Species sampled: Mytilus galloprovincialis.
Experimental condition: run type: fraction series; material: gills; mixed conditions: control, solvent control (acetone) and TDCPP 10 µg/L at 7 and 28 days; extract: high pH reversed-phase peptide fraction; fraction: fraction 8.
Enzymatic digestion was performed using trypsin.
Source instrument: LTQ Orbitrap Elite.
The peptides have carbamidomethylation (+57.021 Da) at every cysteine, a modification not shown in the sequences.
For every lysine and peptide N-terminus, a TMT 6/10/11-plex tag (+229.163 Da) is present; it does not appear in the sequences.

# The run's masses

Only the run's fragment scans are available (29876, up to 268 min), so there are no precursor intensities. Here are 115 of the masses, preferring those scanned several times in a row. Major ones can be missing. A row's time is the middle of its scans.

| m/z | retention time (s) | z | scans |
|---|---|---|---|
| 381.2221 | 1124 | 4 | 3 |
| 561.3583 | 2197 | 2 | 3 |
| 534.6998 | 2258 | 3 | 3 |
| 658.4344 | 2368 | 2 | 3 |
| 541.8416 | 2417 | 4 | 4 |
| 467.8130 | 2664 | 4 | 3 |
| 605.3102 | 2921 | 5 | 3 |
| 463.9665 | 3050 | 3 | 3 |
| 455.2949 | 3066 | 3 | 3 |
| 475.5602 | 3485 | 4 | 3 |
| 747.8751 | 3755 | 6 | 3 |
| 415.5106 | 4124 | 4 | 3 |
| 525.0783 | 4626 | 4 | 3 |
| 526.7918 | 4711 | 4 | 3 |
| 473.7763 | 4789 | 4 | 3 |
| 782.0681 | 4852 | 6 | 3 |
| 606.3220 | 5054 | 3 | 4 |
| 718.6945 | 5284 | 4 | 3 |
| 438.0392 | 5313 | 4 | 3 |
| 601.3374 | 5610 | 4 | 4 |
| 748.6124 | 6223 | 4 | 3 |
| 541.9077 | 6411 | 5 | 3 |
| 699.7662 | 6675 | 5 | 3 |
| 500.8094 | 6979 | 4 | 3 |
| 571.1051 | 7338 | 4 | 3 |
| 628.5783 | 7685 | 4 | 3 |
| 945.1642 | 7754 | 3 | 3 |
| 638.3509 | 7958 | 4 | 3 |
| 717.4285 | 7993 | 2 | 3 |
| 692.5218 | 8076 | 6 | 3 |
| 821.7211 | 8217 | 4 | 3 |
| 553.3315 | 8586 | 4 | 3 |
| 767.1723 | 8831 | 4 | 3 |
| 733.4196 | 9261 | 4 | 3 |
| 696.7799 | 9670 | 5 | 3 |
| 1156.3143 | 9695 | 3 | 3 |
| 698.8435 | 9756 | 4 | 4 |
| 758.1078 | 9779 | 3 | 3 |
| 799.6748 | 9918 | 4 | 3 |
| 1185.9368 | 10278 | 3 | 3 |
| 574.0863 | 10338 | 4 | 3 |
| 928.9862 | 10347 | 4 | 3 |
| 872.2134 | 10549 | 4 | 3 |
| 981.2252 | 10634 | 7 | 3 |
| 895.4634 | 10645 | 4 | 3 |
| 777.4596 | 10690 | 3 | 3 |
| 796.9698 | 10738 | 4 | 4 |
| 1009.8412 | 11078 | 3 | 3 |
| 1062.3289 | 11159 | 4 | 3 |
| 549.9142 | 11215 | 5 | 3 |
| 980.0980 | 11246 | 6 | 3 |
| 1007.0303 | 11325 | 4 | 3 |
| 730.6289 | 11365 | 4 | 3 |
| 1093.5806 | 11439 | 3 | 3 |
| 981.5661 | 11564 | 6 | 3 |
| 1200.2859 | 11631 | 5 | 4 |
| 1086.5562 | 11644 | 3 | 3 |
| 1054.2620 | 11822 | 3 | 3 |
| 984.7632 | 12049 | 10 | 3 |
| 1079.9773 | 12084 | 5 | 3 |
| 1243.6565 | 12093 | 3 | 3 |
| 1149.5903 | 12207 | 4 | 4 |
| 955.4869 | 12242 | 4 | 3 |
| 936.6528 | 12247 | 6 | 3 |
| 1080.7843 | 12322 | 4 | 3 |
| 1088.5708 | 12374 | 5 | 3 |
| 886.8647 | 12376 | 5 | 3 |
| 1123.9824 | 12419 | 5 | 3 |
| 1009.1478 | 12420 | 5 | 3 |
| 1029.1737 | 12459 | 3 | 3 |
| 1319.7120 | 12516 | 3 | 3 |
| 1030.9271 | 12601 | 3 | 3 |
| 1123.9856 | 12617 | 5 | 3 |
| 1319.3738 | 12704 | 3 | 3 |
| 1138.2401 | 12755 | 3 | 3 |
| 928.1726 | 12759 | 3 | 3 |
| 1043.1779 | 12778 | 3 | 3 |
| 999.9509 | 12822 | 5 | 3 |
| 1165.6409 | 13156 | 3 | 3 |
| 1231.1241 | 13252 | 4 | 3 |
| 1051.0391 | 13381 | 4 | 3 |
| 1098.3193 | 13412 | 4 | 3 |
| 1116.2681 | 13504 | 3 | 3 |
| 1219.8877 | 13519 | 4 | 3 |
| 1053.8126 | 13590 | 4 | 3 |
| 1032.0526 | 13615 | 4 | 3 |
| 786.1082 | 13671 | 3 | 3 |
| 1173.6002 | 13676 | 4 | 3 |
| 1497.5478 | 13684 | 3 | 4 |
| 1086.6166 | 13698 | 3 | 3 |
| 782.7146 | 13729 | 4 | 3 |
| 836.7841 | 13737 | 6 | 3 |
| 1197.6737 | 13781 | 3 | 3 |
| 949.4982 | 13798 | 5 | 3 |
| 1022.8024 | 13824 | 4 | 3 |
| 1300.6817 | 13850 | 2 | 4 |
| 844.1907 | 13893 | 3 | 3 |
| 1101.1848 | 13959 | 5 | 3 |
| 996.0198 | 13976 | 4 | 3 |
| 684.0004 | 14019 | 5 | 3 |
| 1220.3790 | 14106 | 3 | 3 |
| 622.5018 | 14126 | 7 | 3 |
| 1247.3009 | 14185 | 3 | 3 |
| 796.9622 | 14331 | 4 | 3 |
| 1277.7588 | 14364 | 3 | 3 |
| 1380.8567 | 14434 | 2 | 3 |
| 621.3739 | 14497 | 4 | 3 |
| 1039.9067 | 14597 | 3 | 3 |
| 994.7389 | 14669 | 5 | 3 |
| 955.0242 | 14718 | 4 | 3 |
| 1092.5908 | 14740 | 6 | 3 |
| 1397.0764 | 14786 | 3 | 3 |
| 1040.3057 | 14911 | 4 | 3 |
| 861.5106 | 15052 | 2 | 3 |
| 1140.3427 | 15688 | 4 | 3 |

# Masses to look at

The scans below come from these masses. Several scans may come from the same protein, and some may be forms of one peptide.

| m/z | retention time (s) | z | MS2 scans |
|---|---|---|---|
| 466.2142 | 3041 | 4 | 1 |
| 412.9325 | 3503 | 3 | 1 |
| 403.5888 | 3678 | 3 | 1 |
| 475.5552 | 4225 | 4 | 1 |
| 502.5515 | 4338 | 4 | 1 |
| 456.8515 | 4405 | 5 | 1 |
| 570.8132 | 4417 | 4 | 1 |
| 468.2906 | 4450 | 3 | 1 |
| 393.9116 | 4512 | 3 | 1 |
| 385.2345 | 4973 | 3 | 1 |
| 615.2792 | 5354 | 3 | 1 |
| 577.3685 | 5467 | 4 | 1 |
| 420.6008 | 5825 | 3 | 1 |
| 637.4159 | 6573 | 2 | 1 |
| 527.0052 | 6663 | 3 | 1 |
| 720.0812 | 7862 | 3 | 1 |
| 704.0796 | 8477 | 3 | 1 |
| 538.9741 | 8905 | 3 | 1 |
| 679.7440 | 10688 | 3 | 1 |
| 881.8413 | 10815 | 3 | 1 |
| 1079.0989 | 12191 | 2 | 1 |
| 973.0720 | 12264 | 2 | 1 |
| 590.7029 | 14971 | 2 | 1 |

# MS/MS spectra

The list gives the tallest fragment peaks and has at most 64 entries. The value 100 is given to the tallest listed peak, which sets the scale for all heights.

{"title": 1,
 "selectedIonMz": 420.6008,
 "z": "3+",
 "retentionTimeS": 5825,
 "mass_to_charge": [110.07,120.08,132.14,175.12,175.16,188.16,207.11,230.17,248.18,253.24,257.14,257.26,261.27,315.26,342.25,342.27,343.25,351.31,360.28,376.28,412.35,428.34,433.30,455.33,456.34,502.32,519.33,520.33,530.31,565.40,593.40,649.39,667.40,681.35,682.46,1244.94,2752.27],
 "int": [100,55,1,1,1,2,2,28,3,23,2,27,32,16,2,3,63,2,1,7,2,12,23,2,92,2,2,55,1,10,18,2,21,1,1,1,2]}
Annotated peaks:
* 376.28 = y1 +K
* 433.30 = y2 +G
* 520.33 = y3 +S
* 667.40 = y4 +F
* 343.25 = b1 +L
* 456.34 = b2 +L
* 593.40 = b3 +H
* 502.32 = y3-H2O
* 649.39 = y4-H2O
* 315.26 = a1
* 428.34 = a2
* 565.40 = a3
* 110.07 = imm(H)
* 120.08 = imm(F)
* 230.17 = whole tag
Shortlist:
  LLHFSGK (confident, 99%)
From: Actin-modulator (MGAL_10B082711, A0A8B6HGI4)

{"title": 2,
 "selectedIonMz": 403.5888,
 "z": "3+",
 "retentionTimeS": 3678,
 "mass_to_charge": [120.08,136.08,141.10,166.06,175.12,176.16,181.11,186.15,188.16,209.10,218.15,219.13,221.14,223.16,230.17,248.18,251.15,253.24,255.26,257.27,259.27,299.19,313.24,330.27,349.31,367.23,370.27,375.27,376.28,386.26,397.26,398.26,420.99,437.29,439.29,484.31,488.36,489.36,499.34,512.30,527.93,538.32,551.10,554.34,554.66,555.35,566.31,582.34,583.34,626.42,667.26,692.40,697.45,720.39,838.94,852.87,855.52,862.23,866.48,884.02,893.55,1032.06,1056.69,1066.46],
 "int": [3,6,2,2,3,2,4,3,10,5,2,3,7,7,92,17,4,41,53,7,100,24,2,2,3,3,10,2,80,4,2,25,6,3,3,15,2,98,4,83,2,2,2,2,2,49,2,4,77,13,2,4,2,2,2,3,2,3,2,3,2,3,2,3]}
Annotated peaks:
* 376.28 = y1 +K
* 489.36 = y2 +L
* 626.42 = y3 +H
* 697.45 = y4 +A
* 299.19 = b1 +S(-h2o)
* 398.26 = b2 +V
* 512.30 = b3 +N
* 583.34 = b4 +A
* 720.39 = b5 +H
* 893.55 = y6-NH3
* 566.31 = b4-NH3
* 370.27 = a2
* 484.31 = a3
* 555.35 = a4
* 692.40 = a5
* 181.11 = int(AH-CO)
* 209.10 = int(AH)
* 223.16 = int(HL-CO)
* 251.15 = int(HL)
* 230.17 = whole tag
Shortlist:
  S(-h2o)VNAHLK (fairly confident, 90%)
From: Histone H1/5 (MGAL_10B020906, A0A8B6HL96)

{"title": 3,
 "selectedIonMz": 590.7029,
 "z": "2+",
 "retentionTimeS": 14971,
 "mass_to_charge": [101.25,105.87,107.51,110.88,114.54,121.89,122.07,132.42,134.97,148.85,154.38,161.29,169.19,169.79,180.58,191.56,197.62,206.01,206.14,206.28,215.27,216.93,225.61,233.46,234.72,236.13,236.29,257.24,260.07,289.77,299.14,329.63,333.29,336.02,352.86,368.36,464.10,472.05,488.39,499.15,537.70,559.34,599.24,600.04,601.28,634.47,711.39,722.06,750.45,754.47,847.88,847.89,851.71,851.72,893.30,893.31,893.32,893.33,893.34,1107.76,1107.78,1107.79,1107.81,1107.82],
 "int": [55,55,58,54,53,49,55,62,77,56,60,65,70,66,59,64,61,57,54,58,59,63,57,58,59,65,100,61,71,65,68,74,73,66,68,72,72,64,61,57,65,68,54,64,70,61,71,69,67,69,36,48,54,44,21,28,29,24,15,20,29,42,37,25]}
Annotated peaks: none made
Shortlist: unknown

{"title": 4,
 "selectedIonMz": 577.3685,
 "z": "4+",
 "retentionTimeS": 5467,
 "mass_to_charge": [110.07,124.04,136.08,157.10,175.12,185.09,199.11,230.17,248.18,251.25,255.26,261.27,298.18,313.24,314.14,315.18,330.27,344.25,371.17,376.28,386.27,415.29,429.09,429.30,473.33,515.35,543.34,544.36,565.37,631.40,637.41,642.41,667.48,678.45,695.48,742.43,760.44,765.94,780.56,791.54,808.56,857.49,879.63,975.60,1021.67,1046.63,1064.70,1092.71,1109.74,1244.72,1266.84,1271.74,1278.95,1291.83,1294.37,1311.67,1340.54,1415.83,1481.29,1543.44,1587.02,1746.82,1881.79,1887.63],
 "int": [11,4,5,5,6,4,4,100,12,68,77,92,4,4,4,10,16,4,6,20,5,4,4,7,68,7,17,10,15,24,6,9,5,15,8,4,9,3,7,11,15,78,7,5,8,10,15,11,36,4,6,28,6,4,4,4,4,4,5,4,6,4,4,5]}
Annotated peaks:
* 376.28 = y1 +K
* 473.33 = y2 +P
* 544.36 = y3 +A
* 631.40 = y4 +S
* 760.44 = y5 +E
* 857.49 = y6 +P
* 386.27 = b1 +R
* 695.48 = b4 +PVL
* 808.56 = b5 +L
* 1021.67 = b7 +VN
* 1092.71 = b8 +A
* 742.43 = y5-H2O
* 565.37 = b3-NH3
* 678.45 = b4-NH3
* 791.54 = b5-NH3
* 667.48 = a4
* 780.56 = a5
* 314.14 = int(PES)
* 543.34 = int(NAK)
* 642.41 = int(VNAK)
* 230.17 = whole tag
Shortlist:
  RPVLLVNAKPESAPK (confident, 99%)
From: EDR1/CTR1/ARMC3-like peptidase-like domain-containing protein (MGAL_10B053277, A0A8B6FWK6)

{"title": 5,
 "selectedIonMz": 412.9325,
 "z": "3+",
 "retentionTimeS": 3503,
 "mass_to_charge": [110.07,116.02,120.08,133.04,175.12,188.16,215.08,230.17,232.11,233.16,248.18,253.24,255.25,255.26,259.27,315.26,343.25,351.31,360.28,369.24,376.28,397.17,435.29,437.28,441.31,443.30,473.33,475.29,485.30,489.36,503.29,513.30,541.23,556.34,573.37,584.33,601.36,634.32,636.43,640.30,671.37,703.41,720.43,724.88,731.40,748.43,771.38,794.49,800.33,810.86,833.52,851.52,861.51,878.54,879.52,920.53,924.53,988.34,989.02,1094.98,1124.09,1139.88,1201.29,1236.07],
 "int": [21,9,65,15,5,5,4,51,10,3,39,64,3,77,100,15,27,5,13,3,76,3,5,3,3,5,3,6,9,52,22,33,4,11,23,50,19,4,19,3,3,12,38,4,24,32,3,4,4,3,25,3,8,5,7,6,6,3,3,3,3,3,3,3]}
Annotated peaks:
* 376.28 = y1 +K
* 489.36 = y2 +I
* 636.43 = y3 +F
* 794.49 = y5 +SA
* 851.52 = y6 +G
* 601.36 = b4
* 748.43 = b5 +F
* 861.51 = b6 +I
* 513.30 = b3-NH3
* 584.33 = b4-NH3
* 731.40 = b5-NH3
* 573.37 = a4
* 720.43 = a5
* 833.52 = a6
* 120.08 = imm(F)
* 230.17 = whole tag
Shortlist:
  RGSAFIK (confident, 98%)
From: Suppressor of tumorigenicity protein 13 (MGAL_10B089954, A0A8B6DGK3)

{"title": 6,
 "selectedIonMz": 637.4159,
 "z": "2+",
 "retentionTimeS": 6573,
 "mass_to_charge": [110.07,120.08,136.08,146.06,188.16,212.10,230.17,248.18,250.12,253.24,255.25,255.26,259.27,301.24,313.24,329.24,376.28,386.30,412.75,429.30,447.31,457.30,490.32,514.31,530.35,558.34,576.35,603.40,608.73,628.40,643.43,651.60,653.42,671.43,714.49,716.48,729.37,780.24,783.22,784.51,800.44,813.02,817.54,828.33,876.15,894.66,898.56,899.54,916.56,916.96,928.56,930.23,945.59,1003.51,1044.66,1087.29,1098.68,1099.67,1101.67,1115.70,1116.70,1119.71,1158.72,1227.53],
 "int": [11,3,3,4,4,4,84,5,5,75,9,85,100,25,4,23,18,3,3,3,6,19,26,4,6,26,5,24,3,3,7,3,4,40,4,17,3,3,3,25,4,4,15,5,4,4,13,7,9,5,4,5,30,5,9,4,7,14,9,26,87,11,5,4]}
Annotated peaks:
* 376.28 = y1 +K
* 490.32 = y2 +N
* 603.40 = y3 +I
* 716.48 = y4 +L
* 817.54 = y5 +T
* 945.59 = y6 +Q
* 329.24 = b1 +V
* 457.30 = b2 +Q
* 558.34 = b3 +T
* 671.43 = b4 +L
* 784.51 = b5 +I
* 898.56 = b6 +N
* 928.56 = y6-NH3
* 653.42 = b4-H2O
* 301.24 = a1
* 429.30 = a2
* 530.35 = a3
* 643.43 = a4
* 230.17 = whole tag
Shortlist:
  VQTLINK (confident, 99%)
From: Suppressor of tumorigenicity protein 13 (MGAL_10B089954, A0A8B6DGK3)

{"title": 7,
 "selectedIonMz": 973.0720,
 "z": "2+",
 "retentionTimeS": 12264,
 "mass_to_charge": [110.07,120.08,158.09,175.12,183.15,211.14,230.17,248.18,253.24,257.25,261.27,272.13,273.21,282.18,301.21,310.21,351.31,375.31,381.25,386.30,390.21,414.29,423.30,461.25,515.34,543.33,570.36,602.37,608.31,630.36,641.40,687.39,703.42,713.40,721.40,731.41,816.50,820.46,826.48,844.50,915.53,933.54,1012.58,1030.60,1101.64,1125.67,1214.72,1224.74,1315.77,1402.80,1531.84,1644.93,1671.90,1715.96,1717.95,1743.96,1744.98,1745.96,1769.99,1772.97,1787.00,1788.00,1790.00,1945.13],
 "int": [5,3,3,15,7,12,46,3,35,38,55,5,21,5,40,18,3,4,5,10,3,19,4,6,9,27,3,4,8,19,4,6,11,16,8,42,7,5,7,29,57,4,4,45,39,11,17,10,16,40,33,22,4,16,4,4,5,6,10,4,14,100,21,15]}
Annotated peaks:
* 175.12 = y1 +R
* 390.21 = y3 +TN
* 461.25 = y4 +A
* 608.31 = y5 +F
* 721.40 = y6 +I
* 820.46 = y7 +V
* 933.54 = y8 +I
* 1030.60 = y9 +P
* 1101.64 = y10 +A
* 1214.72 = y11 +I
* 1315.77 = y12 +T
* 1402.80 = y13 +S
* 1531.84 = y14 +E
* 1644.93 = y15 +L
* 301.21 = b1 +A
* 414.29 = b2 +L
* 543.33 = b3 +E
* 630.36 = b4 +S
* 731.41 = b5 +T
* 844.50 = b6 +I
* 915.53 = b7 +A
* 1012.58 = b8 +P
* 1125.67 = b9 +I
* 1224.74 = b10 +V
* 158.09 = y1-NH3
* 272.13 = y2-NH3
* 713.40 = b5-H2O
* 826.48 = b6-H2O
* 273.21 = a1
* 386.30 = a2
* 515.34 = a3
* 602.37 = a4
* 703.42 = a5
* 816.50 = a6
* 1945.13 = precursor
* 183.15 = int(PI-CO)
* 211.14 = int(PI)
* 282.18 = int(IAP)
* 310.21 = int(PIV)
* 381.25 = int(APIV)
* 423.30 = int(PIVI)
* 570.36 = int(PIVIF)
* 641.40 = int(PIVIFA)
* 120.08 = imm(F)
* 230.17 = whole tag
Shortlist:
  ALESTIAPIVIFATNR (confident, 99%)
From: RuvB-like helicase (MGAL_10B093938, A0A8B6CPS6)

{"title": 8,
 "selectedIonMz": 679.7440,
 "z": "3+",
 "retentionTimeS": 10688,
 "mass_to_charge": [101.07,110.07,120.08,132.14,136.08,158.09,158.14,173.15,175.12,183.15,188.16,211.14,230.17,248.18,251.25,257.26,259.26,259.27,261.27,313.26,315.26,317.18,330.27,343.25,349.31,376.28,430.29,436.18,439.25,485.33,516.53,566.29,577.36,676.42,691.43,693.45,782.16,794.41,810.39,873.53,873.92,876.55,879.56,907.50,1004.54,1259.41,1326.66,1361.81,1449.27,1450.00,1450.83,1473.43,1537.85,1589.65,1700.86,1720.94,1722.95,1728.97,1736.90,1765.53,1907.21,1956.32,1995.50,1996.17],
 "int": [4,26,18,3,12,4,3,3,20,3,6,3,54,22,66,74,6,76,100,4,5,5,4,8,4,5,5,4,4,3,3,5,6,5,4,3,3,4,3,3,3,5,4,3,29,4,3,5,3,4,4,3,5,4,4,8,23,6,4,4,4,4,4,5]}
Annotated peaks:
* 175.12 = y1 +R
* 566.29 = y4 +LYD
* 794.41 = y6 +VE
* 907.50 = y7 +L
* 1004.54 = y8 +P
* 1361.81 = y9 +K
* 343.25 = b1 +I
* 430.29 = b2 +S
* 577.36 = b3 +F
* 676.42 = b4 +V
* 158.09 = y1-NH3
* 436.18 = y3-NH3
* 315.26 = a1
* 120.08 = imm(F)
* 136.08 = imm(Y)
* 230.17 = whole tag
Shortlist:
  ISFVKPLVELYDR (confident, 99%)
From: Uncharacterized protein (MGAL_10B001525, A0A8B6HUG5)

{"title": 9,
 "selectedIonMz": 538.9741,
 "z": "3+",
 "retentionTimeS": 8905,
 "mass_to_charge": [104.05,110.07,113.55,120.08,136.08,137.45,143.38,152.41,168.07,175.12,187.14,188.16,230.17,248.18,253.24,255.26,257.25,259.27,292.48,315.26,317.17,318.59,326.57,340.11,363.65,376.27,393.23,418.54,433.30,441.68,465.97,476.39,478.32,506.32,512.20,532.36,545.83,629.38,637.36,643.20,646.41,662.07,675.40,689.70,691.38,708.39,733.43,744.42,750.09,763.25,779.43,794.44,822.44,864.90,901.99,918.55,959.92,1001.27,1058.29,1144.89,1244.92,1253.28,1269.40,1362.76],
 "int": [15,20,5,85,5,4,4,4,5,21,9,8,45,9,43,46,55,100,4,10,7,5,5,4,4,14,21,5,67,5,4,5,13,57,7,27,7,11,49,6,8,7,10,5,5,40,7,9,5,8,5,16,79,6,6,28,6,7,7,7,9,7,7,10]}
Annotated peaks:
* 376.27 = y1 +K
* 433.30 = y2 +G
* 532.36 = y3 +V
* 646.41 = y4 +N
* 393.23 = b1 +Y
* 506.32 = b2 +I
* 637.36 = b3 +M
* 708.39 = b4 +A
* 822.44 = b5 +N
* 629.38 = y4-NH3
* 478.32 = a2
* 794.44 = a5
* 104.05 = imm(M)
* 120.08 = imm(F)
* 136.08 = imm(Y)
* 230.17 = whole tag
Shortlist:
  YIMANFNVGK (confident, 99%)
From: Histone H1/5 (MGAL_10B020906, A0A8B6HL96)

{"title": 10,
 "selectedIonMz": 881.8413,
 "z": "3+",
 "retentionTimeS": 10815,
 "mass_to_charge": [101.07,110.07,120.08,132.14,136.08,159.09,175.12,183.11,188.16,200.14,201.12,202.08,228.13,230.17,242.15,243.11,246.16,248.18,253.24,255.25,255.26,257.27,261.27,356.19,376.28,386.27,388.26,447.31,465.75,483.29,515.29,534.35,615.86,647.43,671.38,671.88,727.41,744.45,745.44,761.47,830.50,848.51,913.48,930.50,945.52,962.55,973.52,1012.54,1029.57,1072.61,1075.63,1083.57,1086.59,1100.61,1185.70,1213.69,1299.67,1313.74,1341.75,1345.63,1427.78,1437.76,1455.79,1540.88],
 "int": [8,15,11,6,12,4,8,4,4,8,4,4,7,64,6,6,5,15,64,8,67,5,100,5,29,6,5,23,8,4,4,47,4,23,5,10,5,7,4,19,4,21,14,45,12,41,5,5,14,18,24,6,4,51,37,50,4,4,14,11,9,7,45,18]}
Annotated peaks:
* 376.28 = y1 +K
* 447.31 = y2 +A
* 534.35 = y3 +S
* 647.43 = y4 +L
* 761.47 = y5 +N
* 848.51 = y6 +S
* 962.55 = y7 +N
* 1075.63 = y8 +L
* 386.27 = b1 +R
* 930.50 = b6
* 465.75 = b6 2+
* 1029.57 = b7 +V
* 515.29 = b7 2+
* 1100.61 = b8 +A
* 1213.69 = b9 +L
* 1341.75 = b10 +Q
* 671.38 = b10 2+
* 1455.79 = b11 +N
* 830.50 = y6-H2O
* 945.52 = y7-NH3
* 483.29 = b2-NH3
* 242.15 = b2-NH3 2+
* 727.41 = b4-NH3
* 913.48 = b6-NH3
* 1012.54 = b7-NH3
* 1083.57 = b8-NH3
* 1072.61 = a8
* 1185.70 = a9
* 183.11 = int(LS-H2O)
* 200.14 = int(NL-CO)
* 201.12 = int(LS)
* 202.08 = int(NS)
* 228.13 = int(NL)
* 243.11 = int(QN)
* 356.19 = int(LQN)
* 101.07 = imm(Q)
* 120.08 = imm(F)
* 230.17 = whole tag
Shortlist:
  RNPFADVALQNLLNSNLSAK (confident, 99%)
From: EDR1/CTR1/ARMC3-like peptidase-like domain-containing protein (MGAL_10B053277, A0A8B6FWK6)

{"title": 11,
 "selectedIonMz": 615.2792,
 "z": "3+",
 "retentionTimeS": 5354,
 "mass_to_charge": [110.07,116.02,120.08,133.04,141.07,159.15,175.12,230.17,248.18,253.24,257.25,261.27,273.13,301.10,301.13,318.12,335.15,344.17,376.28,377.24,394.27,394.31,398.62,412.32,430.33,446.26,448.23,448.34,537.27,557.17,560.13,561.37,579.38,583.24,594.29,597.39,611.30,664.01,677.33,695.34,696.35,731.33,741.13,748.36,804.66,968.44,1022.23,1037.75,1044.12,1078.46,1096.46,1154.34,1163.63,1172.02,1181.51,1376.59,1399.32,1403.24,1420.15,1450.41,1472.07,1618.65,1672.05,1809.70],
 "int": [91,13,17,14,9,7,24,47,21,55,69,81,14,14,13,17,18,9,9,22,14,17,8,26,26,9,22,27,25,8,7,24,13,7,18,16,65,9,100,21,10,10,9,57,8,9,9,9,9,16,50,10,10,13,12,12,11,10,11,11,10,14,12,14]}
Annotated peaks:
* 175.12 = y1 +R
* 335.15 = y2 +C
* 448.23 = y3 +L
* 611.30 = y4 +Y
* 748.36 = y5 +H
* 1078.46 = y8 +S(-h2o)CT
* 377.24 = b1 +F
* 537.27 = b2 +C
* 594.29 = b3 +G
* 695.34 = b4 +T
* 1096.46 = b8
* 318.12 = y2-NH3
* 731.33 = y5-NH3
* 677.33 = b4-H2O
* 141.07 = int(AS(-h2o))
* 273.13 = int(HY-CO)
* 301.10 = int(AS(-h2o)C)
* 301.13 = int(HY)
* 110.07 = imm(H)
* 120.08 = imm(F)
* 133.04 = imm(C(cam))
* 230.17 = whole tag
Shortlist:
  FCGTAS(-h2o)CTHYLCR (tentative, 60%)
  FCGTASCT(-h2o)HYLCR (doubtful, 25%)
Localization is not certain.
From: Myticin A protein (MGAL_10B094620, A0A8B6EGG6)

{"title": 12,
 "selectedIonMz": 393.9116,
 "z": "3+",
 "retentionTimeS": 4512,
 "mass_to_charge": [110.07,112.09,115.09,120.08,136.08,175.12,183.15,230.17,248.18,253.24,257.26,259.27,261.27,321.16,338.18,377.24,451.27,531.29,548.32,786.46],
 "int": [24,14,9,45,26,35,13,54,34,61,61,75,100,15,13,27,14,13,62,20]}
Annotated peaks:
* 175.12 = y1 +R
* 338.18 = y2 +Y
* 451.27 = y3 +I
* 548.32 = y4 +P
* 377.24 = b1 +F
* 321.16 = y2-NH3
* 531.29 = y4-NH3
* 786.46 = y6-NH3
* 112.09 = imm(R-NH3)
* 120.08 = imm(F)
* 136.08 = imm(Y)
* 230.17 = whole tag
Shortlist:
  FVRPIYR (confident, 99%)
From: Leukotriene A(4) hydrolase (MGAL_10B066083, A0A8B6ELP5)

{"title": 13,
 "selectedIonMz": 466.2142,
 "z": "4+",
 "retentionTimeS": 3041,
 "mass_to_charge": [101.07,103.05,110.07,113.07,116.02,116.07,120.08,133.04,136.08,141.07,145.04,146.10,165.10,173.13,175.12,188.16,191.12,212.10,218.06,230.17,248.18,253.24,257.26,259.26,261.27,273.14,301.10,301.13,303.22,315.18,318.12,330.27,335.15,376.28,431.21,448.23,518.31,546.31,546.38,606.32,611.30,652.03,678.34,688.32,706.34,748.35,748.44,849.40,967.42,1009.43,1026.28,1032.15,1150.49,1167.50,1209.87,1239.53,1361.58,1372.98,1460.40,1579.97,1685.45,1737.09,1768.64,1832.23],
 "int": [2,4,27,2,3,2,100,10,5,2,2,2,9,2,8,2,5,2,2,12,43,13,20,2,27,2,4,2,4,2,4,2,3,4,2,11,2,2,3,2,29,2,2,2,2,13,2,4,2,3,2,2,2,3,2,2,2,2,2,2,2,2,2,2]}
Annotated peaks:
* 175.12 = y1 +R
* 335.15 = y2 +C
* 448.23 = y3 +L
* 611.30 = y4 +Y
* 748.35 = y5 +H
* 849.40 = y6 +T
* 1009.43 = y7 +C
* 1167.50 = y9 +AS
* 318.12 = y2-NH3
* 431.21 = y3-NH3
* 218.06 = int(CG)
* 273.14 = int(HY-CO)
* 301.13 = int(HY)
* 110.07 = imm(H)
* 120.08 = imm(F)
* 133.04 = imm(C(cam))
* 136.08 = imm(Y)
* 230.17 = whole tag
Shortlist:
  FCGTASCTHYLCR (confident, 99%)
From: Myticin A protein (MGAL_10B094620, A0A8B6EGG6)

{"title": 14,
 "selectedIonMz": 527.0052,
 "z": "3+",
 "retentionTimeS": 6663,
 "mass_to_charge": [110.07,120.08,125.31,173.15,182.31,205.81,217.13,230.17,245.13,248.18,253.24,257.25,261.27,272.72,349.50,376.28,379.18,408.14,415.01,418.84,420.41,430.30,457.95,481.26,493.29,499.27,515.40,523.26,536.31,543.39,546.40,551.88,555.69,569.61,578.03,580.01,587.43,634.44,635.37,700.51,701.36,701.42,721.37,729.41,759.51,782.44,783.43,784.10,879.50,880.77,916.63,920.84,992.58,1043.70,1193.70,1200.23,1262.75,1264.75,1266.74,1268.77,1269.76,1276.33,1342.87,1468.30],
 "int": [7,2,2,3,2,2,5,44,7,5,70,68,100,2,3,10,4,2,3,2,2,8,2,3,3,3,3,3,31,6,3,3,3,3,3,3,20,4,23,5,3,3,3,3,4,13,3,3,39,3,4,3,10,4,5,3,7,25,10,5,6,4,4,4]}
Annotated peaks:
* 376.28 = y1 +K
* 536.31 = y2 +C
* 635.37 = y3 +V
* 782.44 = y4 +F
* 879.50 = y5 +P
* 992.58 = y6 +L
* 587.43 = b1 +K
* 700.51 = b2 +L
* 1043.70 = b5 +PFV
* 120.08 = imm(F)
* 230.17 = whole tag
Shortlist:
  KLPFVCK (confident, 99%)
From: Uncharacterized protein (MGAL_10B005571, A0A8B6DK78)

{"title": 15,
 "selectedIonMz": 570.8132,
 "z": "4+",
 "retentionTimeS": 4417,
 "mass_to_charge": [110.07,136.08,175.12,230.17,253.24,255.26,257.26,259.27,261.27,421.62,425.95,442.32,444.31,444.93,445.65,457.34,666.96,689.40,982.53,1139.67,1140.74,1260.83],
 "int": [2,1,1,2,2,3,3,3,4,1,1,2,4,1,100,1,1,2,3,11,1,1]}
Annotated peaks:
* 175.12 = y1 +R
* 442.32 = b2 +VL
* 110.07 = imm(H)
* 230.17 = whole tag
Shortlist:
  VLHPGKLCVCVHCSR (tentative, 60%)
From: Myticin A protein (MGAL_10B094620, A0A8B6EGG6), if the peptide is right

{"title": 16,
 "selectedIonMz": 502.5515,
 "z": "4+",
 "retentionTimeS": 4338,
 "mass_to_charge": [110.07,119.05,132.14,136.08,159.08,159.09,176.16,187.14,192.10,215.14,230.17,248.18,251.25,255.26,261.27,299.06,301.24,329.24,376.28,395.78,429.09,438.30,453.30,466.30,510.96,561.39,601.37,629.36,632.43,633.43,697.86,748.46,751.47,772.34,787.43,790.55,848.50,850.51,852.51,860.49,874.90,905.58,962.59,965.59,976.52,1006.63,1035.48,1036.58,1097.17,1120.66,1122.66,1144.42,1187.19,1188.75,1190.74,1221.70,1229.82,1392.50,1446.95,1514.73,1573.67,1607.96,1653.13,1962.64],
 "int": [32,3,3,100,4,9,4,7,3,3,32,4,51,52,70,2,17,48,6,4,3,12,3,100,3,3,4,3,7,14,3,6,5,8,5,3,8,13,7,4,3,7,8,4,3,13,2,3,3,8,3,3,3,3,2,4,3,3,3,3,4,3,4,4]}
Annotated peaks:
* 376.28 = y1 +K
* 790.55 = y3 +GK
* 395.78 = y3 2+
* 905.58 = y4 +N(deam)
* 453.30 = y4 2+
* 1006.63 = y5 +T
* 329.24 = b1 +V
* 466.30 = b2 +H
* 629.36 = b3 +Y
* 787.43 = b5 +TG
* 301.24 = a1
* 438.30 = a2
* 601.37 = a3
* 159.08 = int(TG)
* 187.14 = int(TL-CO)
* 215.14 = int(TL)
* 110.07 = imm(H)
* 136.08 = imm(Y)
* 230.17 = whole tag
Shortlist:
  VHYTGTLTN(deam)GKK (fairly confident, 90%)
From: peptidylprolyl isomerase (MGAL_10B090571, A0A8B6EBJ6)

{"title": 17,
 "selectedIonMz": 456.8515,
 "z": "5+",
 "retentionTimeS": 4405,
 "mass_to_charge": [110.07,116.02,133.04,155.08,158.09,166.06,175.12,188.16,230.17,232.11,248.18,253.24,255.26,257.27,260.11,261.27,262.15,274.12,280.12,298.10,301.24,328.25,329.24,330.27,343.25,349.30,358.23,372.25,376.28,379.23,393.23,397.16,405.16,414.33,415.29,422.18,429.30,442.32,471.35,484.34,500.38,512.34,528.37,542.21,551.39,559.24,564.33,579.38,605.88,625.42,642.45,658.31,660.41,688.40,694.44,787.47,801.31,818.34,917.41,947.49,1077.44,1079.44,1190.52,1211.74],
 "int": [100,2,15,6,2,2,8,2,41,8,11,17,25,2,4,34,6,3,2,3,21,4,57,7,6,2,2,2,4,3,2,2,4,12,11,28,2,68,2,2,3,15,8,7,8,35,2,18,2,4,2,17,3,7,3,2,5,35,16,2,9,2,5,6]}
Annotated peaks:
* 175.12 = y1 +R
* 262.15 = y2 +S
* 422.18 = y3 +C
* 559.24 = y4 +H
* 280.12 = y4 2+
* 658.31 = y5 +V
* 818.34 = y6 +C
* 917.41 = y7 +V
* 1077.44 = y8 +C
* 1190.52 = y9 +L
* 329.24 = b1 +V
* 442.32 = b2 +L
* 579.38 = b3 +H
* 158.09 = y1-NH3
* 405.16 = y3-NH3
* 542.21 = y4-NH3
* 801.31 = y6-NH3
* 358.23 = b5-H2O 2+
* 301.24 = a1
* 414.33 = a2
* 551.39 = a3
* 155.08 = int(PG)
* 232.11 = int(CV-CO)
* 260.11 = int(CV)
* 274.12 = int(LC)
* 298.10 = int(HC)
* 397.16 = int(CVH)
* 415.29 = int(GK)
* 471.35 = int(KL)
* 512.34 = int(PGK)
* 528.37 = int(GKL)
* 625.42 = int(PGKL)
* 688.40 = int(GKLC)
* 110.07 = imm(H)
* 133.04 = imm(C(cam))
* 230.17 = whole tag
Shortlist:
  VLHPGKLCVCVHCSR (confident, 99%)
From: Myticin A protein (MGAL_10B094620, A0A8B6EGG6)

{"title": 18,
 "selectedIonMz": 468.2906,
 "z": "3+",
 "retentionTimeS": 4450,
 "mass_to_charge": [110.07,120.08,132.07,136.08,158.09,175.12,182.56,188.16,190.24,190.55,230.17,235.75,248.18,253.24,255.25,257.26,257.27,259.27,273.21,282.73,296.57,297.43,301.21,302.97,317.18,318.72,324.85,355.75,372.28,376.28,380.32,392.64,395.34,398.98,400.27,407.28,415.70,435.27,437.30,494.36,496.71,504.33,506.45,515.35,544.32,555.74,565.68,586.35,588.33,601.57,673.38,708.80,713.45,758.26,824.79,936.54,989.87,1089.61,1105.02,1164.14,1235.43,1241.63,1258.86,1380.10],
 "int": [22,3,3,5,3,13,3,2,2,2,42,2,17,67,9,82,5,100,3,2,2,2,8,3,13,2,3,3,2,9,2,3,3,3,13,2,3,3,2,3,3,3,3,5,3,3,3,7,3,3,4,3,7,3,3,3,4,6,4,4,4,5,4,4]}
Annotated peaks:
* 175.12 = y1 +R
* 301.21 = b1 +A
* 400.27 = b2 +V
* 586.35 = b3 +W
* 673.38 = b4 +S
* 158.09 = y1-NH3
* 515.35 = y2-NH3
* 713.45 = y4-NH3
* 273.21 = a1
* 372.28 = a2
* 230.17 = whole tag
Shortlist:
  AVWSPTKR (leaning, 65%)
From: Rho GTPase-activating protein 5 (MGAL_10B048905, A0A8B6EHE7), if the peptide is right

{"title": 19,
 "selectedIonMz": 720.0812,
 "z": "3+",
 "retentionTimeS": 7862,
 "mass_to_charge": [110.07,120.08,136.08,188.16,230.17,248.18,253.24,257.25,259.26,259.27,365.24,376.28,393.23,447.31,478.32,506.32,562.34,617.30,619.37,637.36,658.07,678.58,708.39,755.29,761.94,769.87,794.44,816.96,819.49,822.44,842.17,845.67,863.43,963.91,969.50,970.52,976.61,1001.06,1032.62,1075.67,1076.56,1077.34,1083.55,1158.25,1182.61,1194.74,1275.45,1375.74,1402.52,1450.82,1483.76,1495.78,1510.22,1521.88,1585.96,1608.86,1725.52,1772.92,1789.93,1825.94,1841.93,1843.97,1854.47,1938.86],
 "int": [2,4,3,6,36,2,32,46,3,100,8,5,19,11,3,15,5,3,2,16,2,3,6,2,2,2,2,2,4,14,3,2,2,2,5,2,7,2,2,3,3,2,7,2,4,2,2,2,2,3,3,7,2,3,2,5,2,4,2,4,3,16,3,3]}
Compared with scan 9, this peptide measures about 543.32 Da heavier. The peaks in common include scan 9's b1, b2, b3, b4, b5 and y1. Moved by the same mass: scan 9's y2 to 976.61 (y5 here), y3 to 1075.67 (y6 here).
Annotated peaks:
* 376.28 = y1 +K
* 447.31 = y2 +A
* 562.34 = y3 +D
* 976.61 = y5 +GK
* 1075.67 = y6 +V
* 1450.82 = y9 +NFN
* 1521.88 = y10 +A
* 393.23 = b1 +Y
* 506.32 = b2 +I
* 637.36 = b3 +M
* 708.39 = b4 +A
* 822.44 = b5 +N
* 969.50 = b6 +F
* 1083.55 = b7 +N
* 1182.61 = b8 +V
* 365.24 = a1
* 478.32 = a2
* 794.44 = a5
* 120.08 = imm(F)
* 136.08 = imm(Y)
* 230.17 = whole tag
Shortlist:
  YIMANFNVGKDAK (confident, 99%)
From: Histone H1/5 (MGAL_10B020906, A0A8B6HL96)

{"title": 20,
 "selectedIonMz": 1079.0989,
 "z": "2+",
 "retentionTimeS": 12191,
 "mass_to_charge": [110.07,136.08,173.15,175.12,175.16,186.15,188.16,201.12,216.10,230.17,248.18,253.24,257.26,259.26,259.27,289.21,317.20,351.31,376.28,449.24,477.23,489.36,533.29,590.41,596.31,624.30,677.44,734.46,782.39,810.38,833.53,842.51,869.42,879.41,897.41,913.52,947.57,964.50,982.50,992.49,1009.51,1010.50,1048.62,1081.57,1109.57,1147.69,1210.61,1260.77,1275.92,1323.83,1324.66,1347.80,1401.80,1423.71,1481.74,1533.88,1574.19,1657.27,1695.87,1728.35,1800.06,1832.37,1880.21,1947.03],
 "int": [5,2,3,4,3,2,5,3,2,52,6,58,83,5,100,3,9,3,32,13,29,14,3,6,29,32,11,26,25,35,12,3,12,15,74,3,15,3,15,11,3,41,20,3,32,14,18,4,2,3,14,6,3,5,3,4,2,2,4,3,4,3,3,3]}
Annotated peaks:
* 376.28 = y1 +K
* 489.36 = y2 +I
* 590.41 = y3 +T
* 677.44 = y4 +S
* 734.46 = y5 +G
* 833.53 = y6 +V
* 947.57 = y7 +N
* 1048.62 = y8 +T
* 1147.69 = y9 +V
* 1260.77 = y10 +I
* 1347.80 = y11 +S
* 1533.88 = y12 +W
* 317.20 = b1 +S
* 477.23 = b2 +C
* 624.30 = b3 +F
* 810.38 = b4 +W
* 897.41 = b5 +S
* 1010.50 = b6 +I
* 1109.57 = b7 +V
* 1210.61 = b8 +T
* 1324.66 = b9 +N
* 879.41 = b5-H2O
* 992.49 = b6-H2O
* 289.21 = a1
* 449.24 = a2
* 596.31 = a3
* 782.39 = a4
* 869.42 = a5
* 982.50 = a6
* 1081.57 = a7
* 201.12 = int(SI)
* 216.10 = int(TN)
* 230.17 = whole tag
Shortlist:
  SCFWSIVTNVGSTIK (fairly confident, 90%)
From: Uncharacterized protein (MGAL_10B005571, A0A8B6DK78)

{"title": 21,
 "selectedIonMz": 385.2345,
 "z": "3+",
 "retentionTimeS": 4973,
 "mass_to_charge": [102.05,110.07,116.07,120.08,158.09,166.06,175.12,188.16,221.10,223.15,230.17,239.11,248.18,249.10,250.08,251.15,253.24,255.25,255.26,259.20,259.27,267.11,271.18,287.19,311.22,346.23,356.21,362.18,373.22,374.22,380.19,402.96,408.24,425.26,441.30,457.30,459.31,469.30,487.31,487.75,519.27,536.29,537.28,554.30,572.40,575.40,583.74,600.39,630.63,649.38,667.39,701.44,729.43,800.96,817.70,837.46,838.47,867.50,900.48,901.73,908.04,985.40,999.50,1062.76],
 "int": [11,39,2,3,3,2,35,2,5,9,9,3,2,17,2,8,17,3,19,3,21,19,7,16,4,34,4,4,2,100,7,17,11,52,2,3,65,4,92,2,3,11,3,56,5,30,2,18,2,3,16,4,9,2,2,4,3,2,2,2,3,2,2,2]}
Annotated peaks:
* 175.12 = y1 +R
* 425.26 = y3 +HL
* 554.30 = y4 +E
* 667.39 = y5 +L
* 867.50 = y7 +SL
* 287.19 = b1 +G
* 374.22 = b2 +S
* 487.31 = b3 +L
* 600.39 = b4 +L
* 729.43 = b5 +E
* 158.09 = y1-NH3
* 271.18 = y2-NH3
* 408.24 = y3-NH3
* 536.29 = y4-H2O
* 537.28 = y4-NH3
* 649.38 = y5-H2O
* 356.21 = b2-H2O
* 469.30 = b3-H2O
* 259.20 = a1
* 346.23 = a2
* 459.31 = a3
* 572.40 = a4
* 701.44 = a5
* 223.15 = int(HL-CO)
* 239.11 = int(EH-CO)
* 249.10 = int(EH-H2O)
* 251.15 = int(HL)
* 267.11 = int(EH)
* 362.18 = int(LEH-H2O)
* 380.19 = int(LEH)
* 102.05 = imm(E)
* 110.07 = imm(H)
* 230.17 = whole tag
Shortlist:
  GSLLEHLR (confident, 99%)
From: Protein kinase domain-containing protein (MGAL_10B046898, A0A8B6HK49)

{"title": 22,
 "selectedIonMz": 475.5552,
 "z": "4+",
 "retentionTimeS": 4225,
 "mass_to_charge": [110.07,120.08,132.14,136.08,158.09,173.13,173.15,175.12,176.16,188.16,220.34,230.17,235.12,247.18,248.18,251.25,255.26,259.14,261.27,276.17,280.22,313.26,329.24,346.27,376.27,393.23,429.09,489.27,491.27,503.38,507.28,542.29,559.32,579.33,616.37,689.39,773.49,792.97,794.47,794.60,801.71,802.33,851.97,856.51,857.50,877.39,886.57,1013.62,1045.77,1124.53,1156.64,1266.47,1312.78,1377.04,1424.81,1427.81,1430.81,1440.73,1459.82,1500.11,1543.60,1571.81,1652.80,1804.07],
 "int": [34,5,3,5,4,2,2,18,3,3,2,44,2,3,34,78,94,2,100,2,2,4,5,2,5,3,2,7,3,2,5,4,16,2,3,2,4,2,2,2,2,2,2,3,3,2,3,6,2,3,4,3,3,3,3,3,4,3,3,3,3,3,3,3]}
Annotated peaks:
* 175.12 = y1 +R
* 276.17 = y2 +T
* 559.32 = y5 +PSV
* 1013.62 = y7 +PK
* 1312.78 = y10 +GEL
* 773.49 = b3 +KGE
* 886.57 = b4 +L
* 158.09 = y1-NH3
* 259.14 = y2-NH3
* 542.29 = y5-NH3
* 230.17 = whole tag
Shortlist:
  KGELPKPSVTR (fairly confident, 90%)
From: Sperm-associated antigen 16 protein (MGAL_10B035257, A0A8B6CBF6)

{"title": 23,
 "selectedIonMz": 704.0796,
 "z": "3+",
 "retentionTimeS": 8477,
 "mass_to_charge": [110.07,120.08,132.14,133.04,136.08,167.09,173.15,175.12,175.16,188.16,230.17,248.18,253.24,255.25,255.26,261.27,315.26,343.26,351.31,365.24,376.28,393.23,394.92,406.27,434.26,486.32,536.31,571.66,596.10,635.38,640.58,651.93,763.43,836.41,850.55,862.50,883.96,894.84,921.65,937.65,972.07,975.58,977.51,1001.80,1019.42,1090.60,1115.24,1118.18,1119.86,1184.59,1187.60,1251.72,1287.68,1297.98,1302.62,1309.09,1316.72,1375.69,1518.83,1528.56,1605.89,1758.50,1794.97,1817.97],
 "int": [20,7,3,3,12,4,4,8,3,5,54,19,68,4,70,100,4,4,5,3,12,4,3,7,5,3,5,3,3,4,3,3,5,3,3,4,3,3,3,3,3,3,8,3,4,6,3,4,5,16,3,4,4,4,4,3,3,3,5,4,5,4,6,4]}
Annotated peaks:
* 376.28 = y1 +K
* 536.31 = y2 +C
* 635.38 = y3 +V
* 763.43 = y4 +Q
* 862.50 = y5 +V
* 975.58 = y6 +L
* 434.26 = b2 +GF
* 406.27 = a2
* 120.08 = imm(F)
* 133.04 = imm(C(cam))
* 230.17 = whole tag
Shortlist:
  GFPMKDLVQVCK isolated at M+1 (fairly confident, 90%)
From: Cilia- and flagella-associated protein 69 ARM repeats domain-containing protein (MGAL_10B042401, A0A8B6CFP4)

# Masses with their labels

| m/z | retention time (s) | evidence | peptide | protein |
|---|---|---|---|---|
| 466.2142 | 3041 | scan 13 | FCGTASCTHYLCR | Myticin A protein (A0A8B6EGG6) |
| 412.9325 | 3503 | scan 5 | RGSAFIK | Suppressor of tumorigenicity protein 13 (A0A8B6DGK3) |
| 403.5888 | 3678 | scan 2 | S(-h2o)VNAHLK | Histone H1/5 (A0A8B6HL96) |
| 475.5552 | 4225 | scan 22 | KGELPKPSVTR | Sperm-associated antigen 16 protein (A0A8B6CBF6) |
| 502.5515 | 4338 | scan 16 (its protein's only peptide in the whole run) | VHYTGTLTN(deam)GKK | peptidylprolyl isomerase (A0A8B6EBJ6) (rests on one peptide) |
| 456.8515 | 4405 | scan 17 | VLHPGKLCVCVHCSR | Myticin A protein (A0A8B6EGG6) |
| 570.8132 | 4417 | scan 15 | VLHPGKLCVCVHCSR (uncertain) | Myticin A protein (A0A8B6EGG6), if the peptide is right |
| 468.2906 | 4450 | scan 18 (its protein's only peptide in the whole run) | AVWSPTKR (uncertain) | Rho GTPase-activating protein 5 (A0A8B6EHE7), if the peptide is right (rests on one peptide) |
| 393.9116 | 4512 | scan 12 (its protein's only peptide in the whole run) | FVRPIYR | Leukotriene A(4) hydrolase (A0A8B6ELP5) (rests on one peptide) |
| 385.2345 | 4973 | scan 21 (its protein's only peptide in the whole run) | GSLLEHLR | Protein kinase domain-containing protein (A0A8B6HK49) (rests on one peptide) |
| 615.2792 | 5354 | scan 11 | FCGTAS(-h2o)CTHYLCR (site uncertain) | Myticin A protein (A0A8B6EGG6) |
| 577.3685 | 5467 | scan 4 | RPVLLVNAKPESAPK | EDR1/CTR1/ARMC3-like peptidase-like domain-containing protein (A0A8B6FWK6) |
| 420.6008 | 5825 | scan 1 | LLHFSGK | Actin-modulator (A0A8B6HGI4) |
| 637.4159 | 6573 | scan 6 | VQTLINK | Suppressor of tumorigenicity protein 13 (A0A8B6DGK3) |
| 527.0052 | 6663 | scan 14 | KLPFVCK | Uncharacterized protein (A0A8B6DK78) |
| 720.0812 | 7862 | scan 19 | YIMANFNVGKDAK | Histone H1/5 (A0A8B6HL96) |
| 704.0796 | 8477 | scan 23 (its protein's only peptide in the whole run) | GFPMKDLVQVCK isolated at M+1 | Cilia- and flagella-associated protein 69 ARM repeats domain-containing protein (A0A8B6CFP4) (rests on one peptide) |
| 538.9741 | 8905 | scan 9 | YIMANFNVGK | Histone H1/5 (A0A8B6HL96) |
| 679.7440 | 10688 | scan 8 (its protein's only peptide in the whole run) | ISFVKPLVELYDR | Uncharacterized protein (A0A8B6HUG5) (rests on one peptide) |
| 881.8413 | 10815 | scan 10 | RNPFADVALQNLLNSNLSAK | EDR1/CTR1/ARMC3-like peptidase-like domain-containing protein (A0A8B6FWK6) |
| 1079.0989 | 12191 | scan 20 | SCFWSIVTNVGSTIK | Uncharacterized protein (A0A8B6DK78) |
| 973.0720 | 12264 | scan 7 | ALESTIAPIVIFATNR | RuvB-like helicase (A0A8B6CPS6) |
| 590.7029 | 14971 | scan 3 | no label | - |

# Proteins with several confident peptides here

- Scans 2, 9 and 19: 3 peptides of Histone H1/5 (MGAL_10B020906, A0A8B6HL96). These scans cover residues 58-77 of its 192 residues.
- Scans 4 and 10: 2 peptides of EDR1/CTR1/ARMC3-like peptidase-like domain-containing protein (MGAL_10B053277, A0A8B6FWK6). These scans cover residues 579-598 and 642-656 of its 887 residues.
- Scans 5 and 6: 2 peptides of Suppressor of tumorigenicity protein 13 (MGAL_10B089954, A0A8B6DGK3). These scans cover residues 155-161 and 399-405 of its 416 residues.
- Scans 11, 13 and 17: 2 peptides of Myticin A protein (MGAL_10B094620, A0A8B6EGG6). These scans cover residues 33-60 of its 96 residues. Scan 15 may belong here too.
- Scans 14 and 20: 2 peptides of Uncharacterized protein (MGAL_10B005571, A0A8B6DK78). These scans cover residues 80-86 and 159-173 of its 724 residues.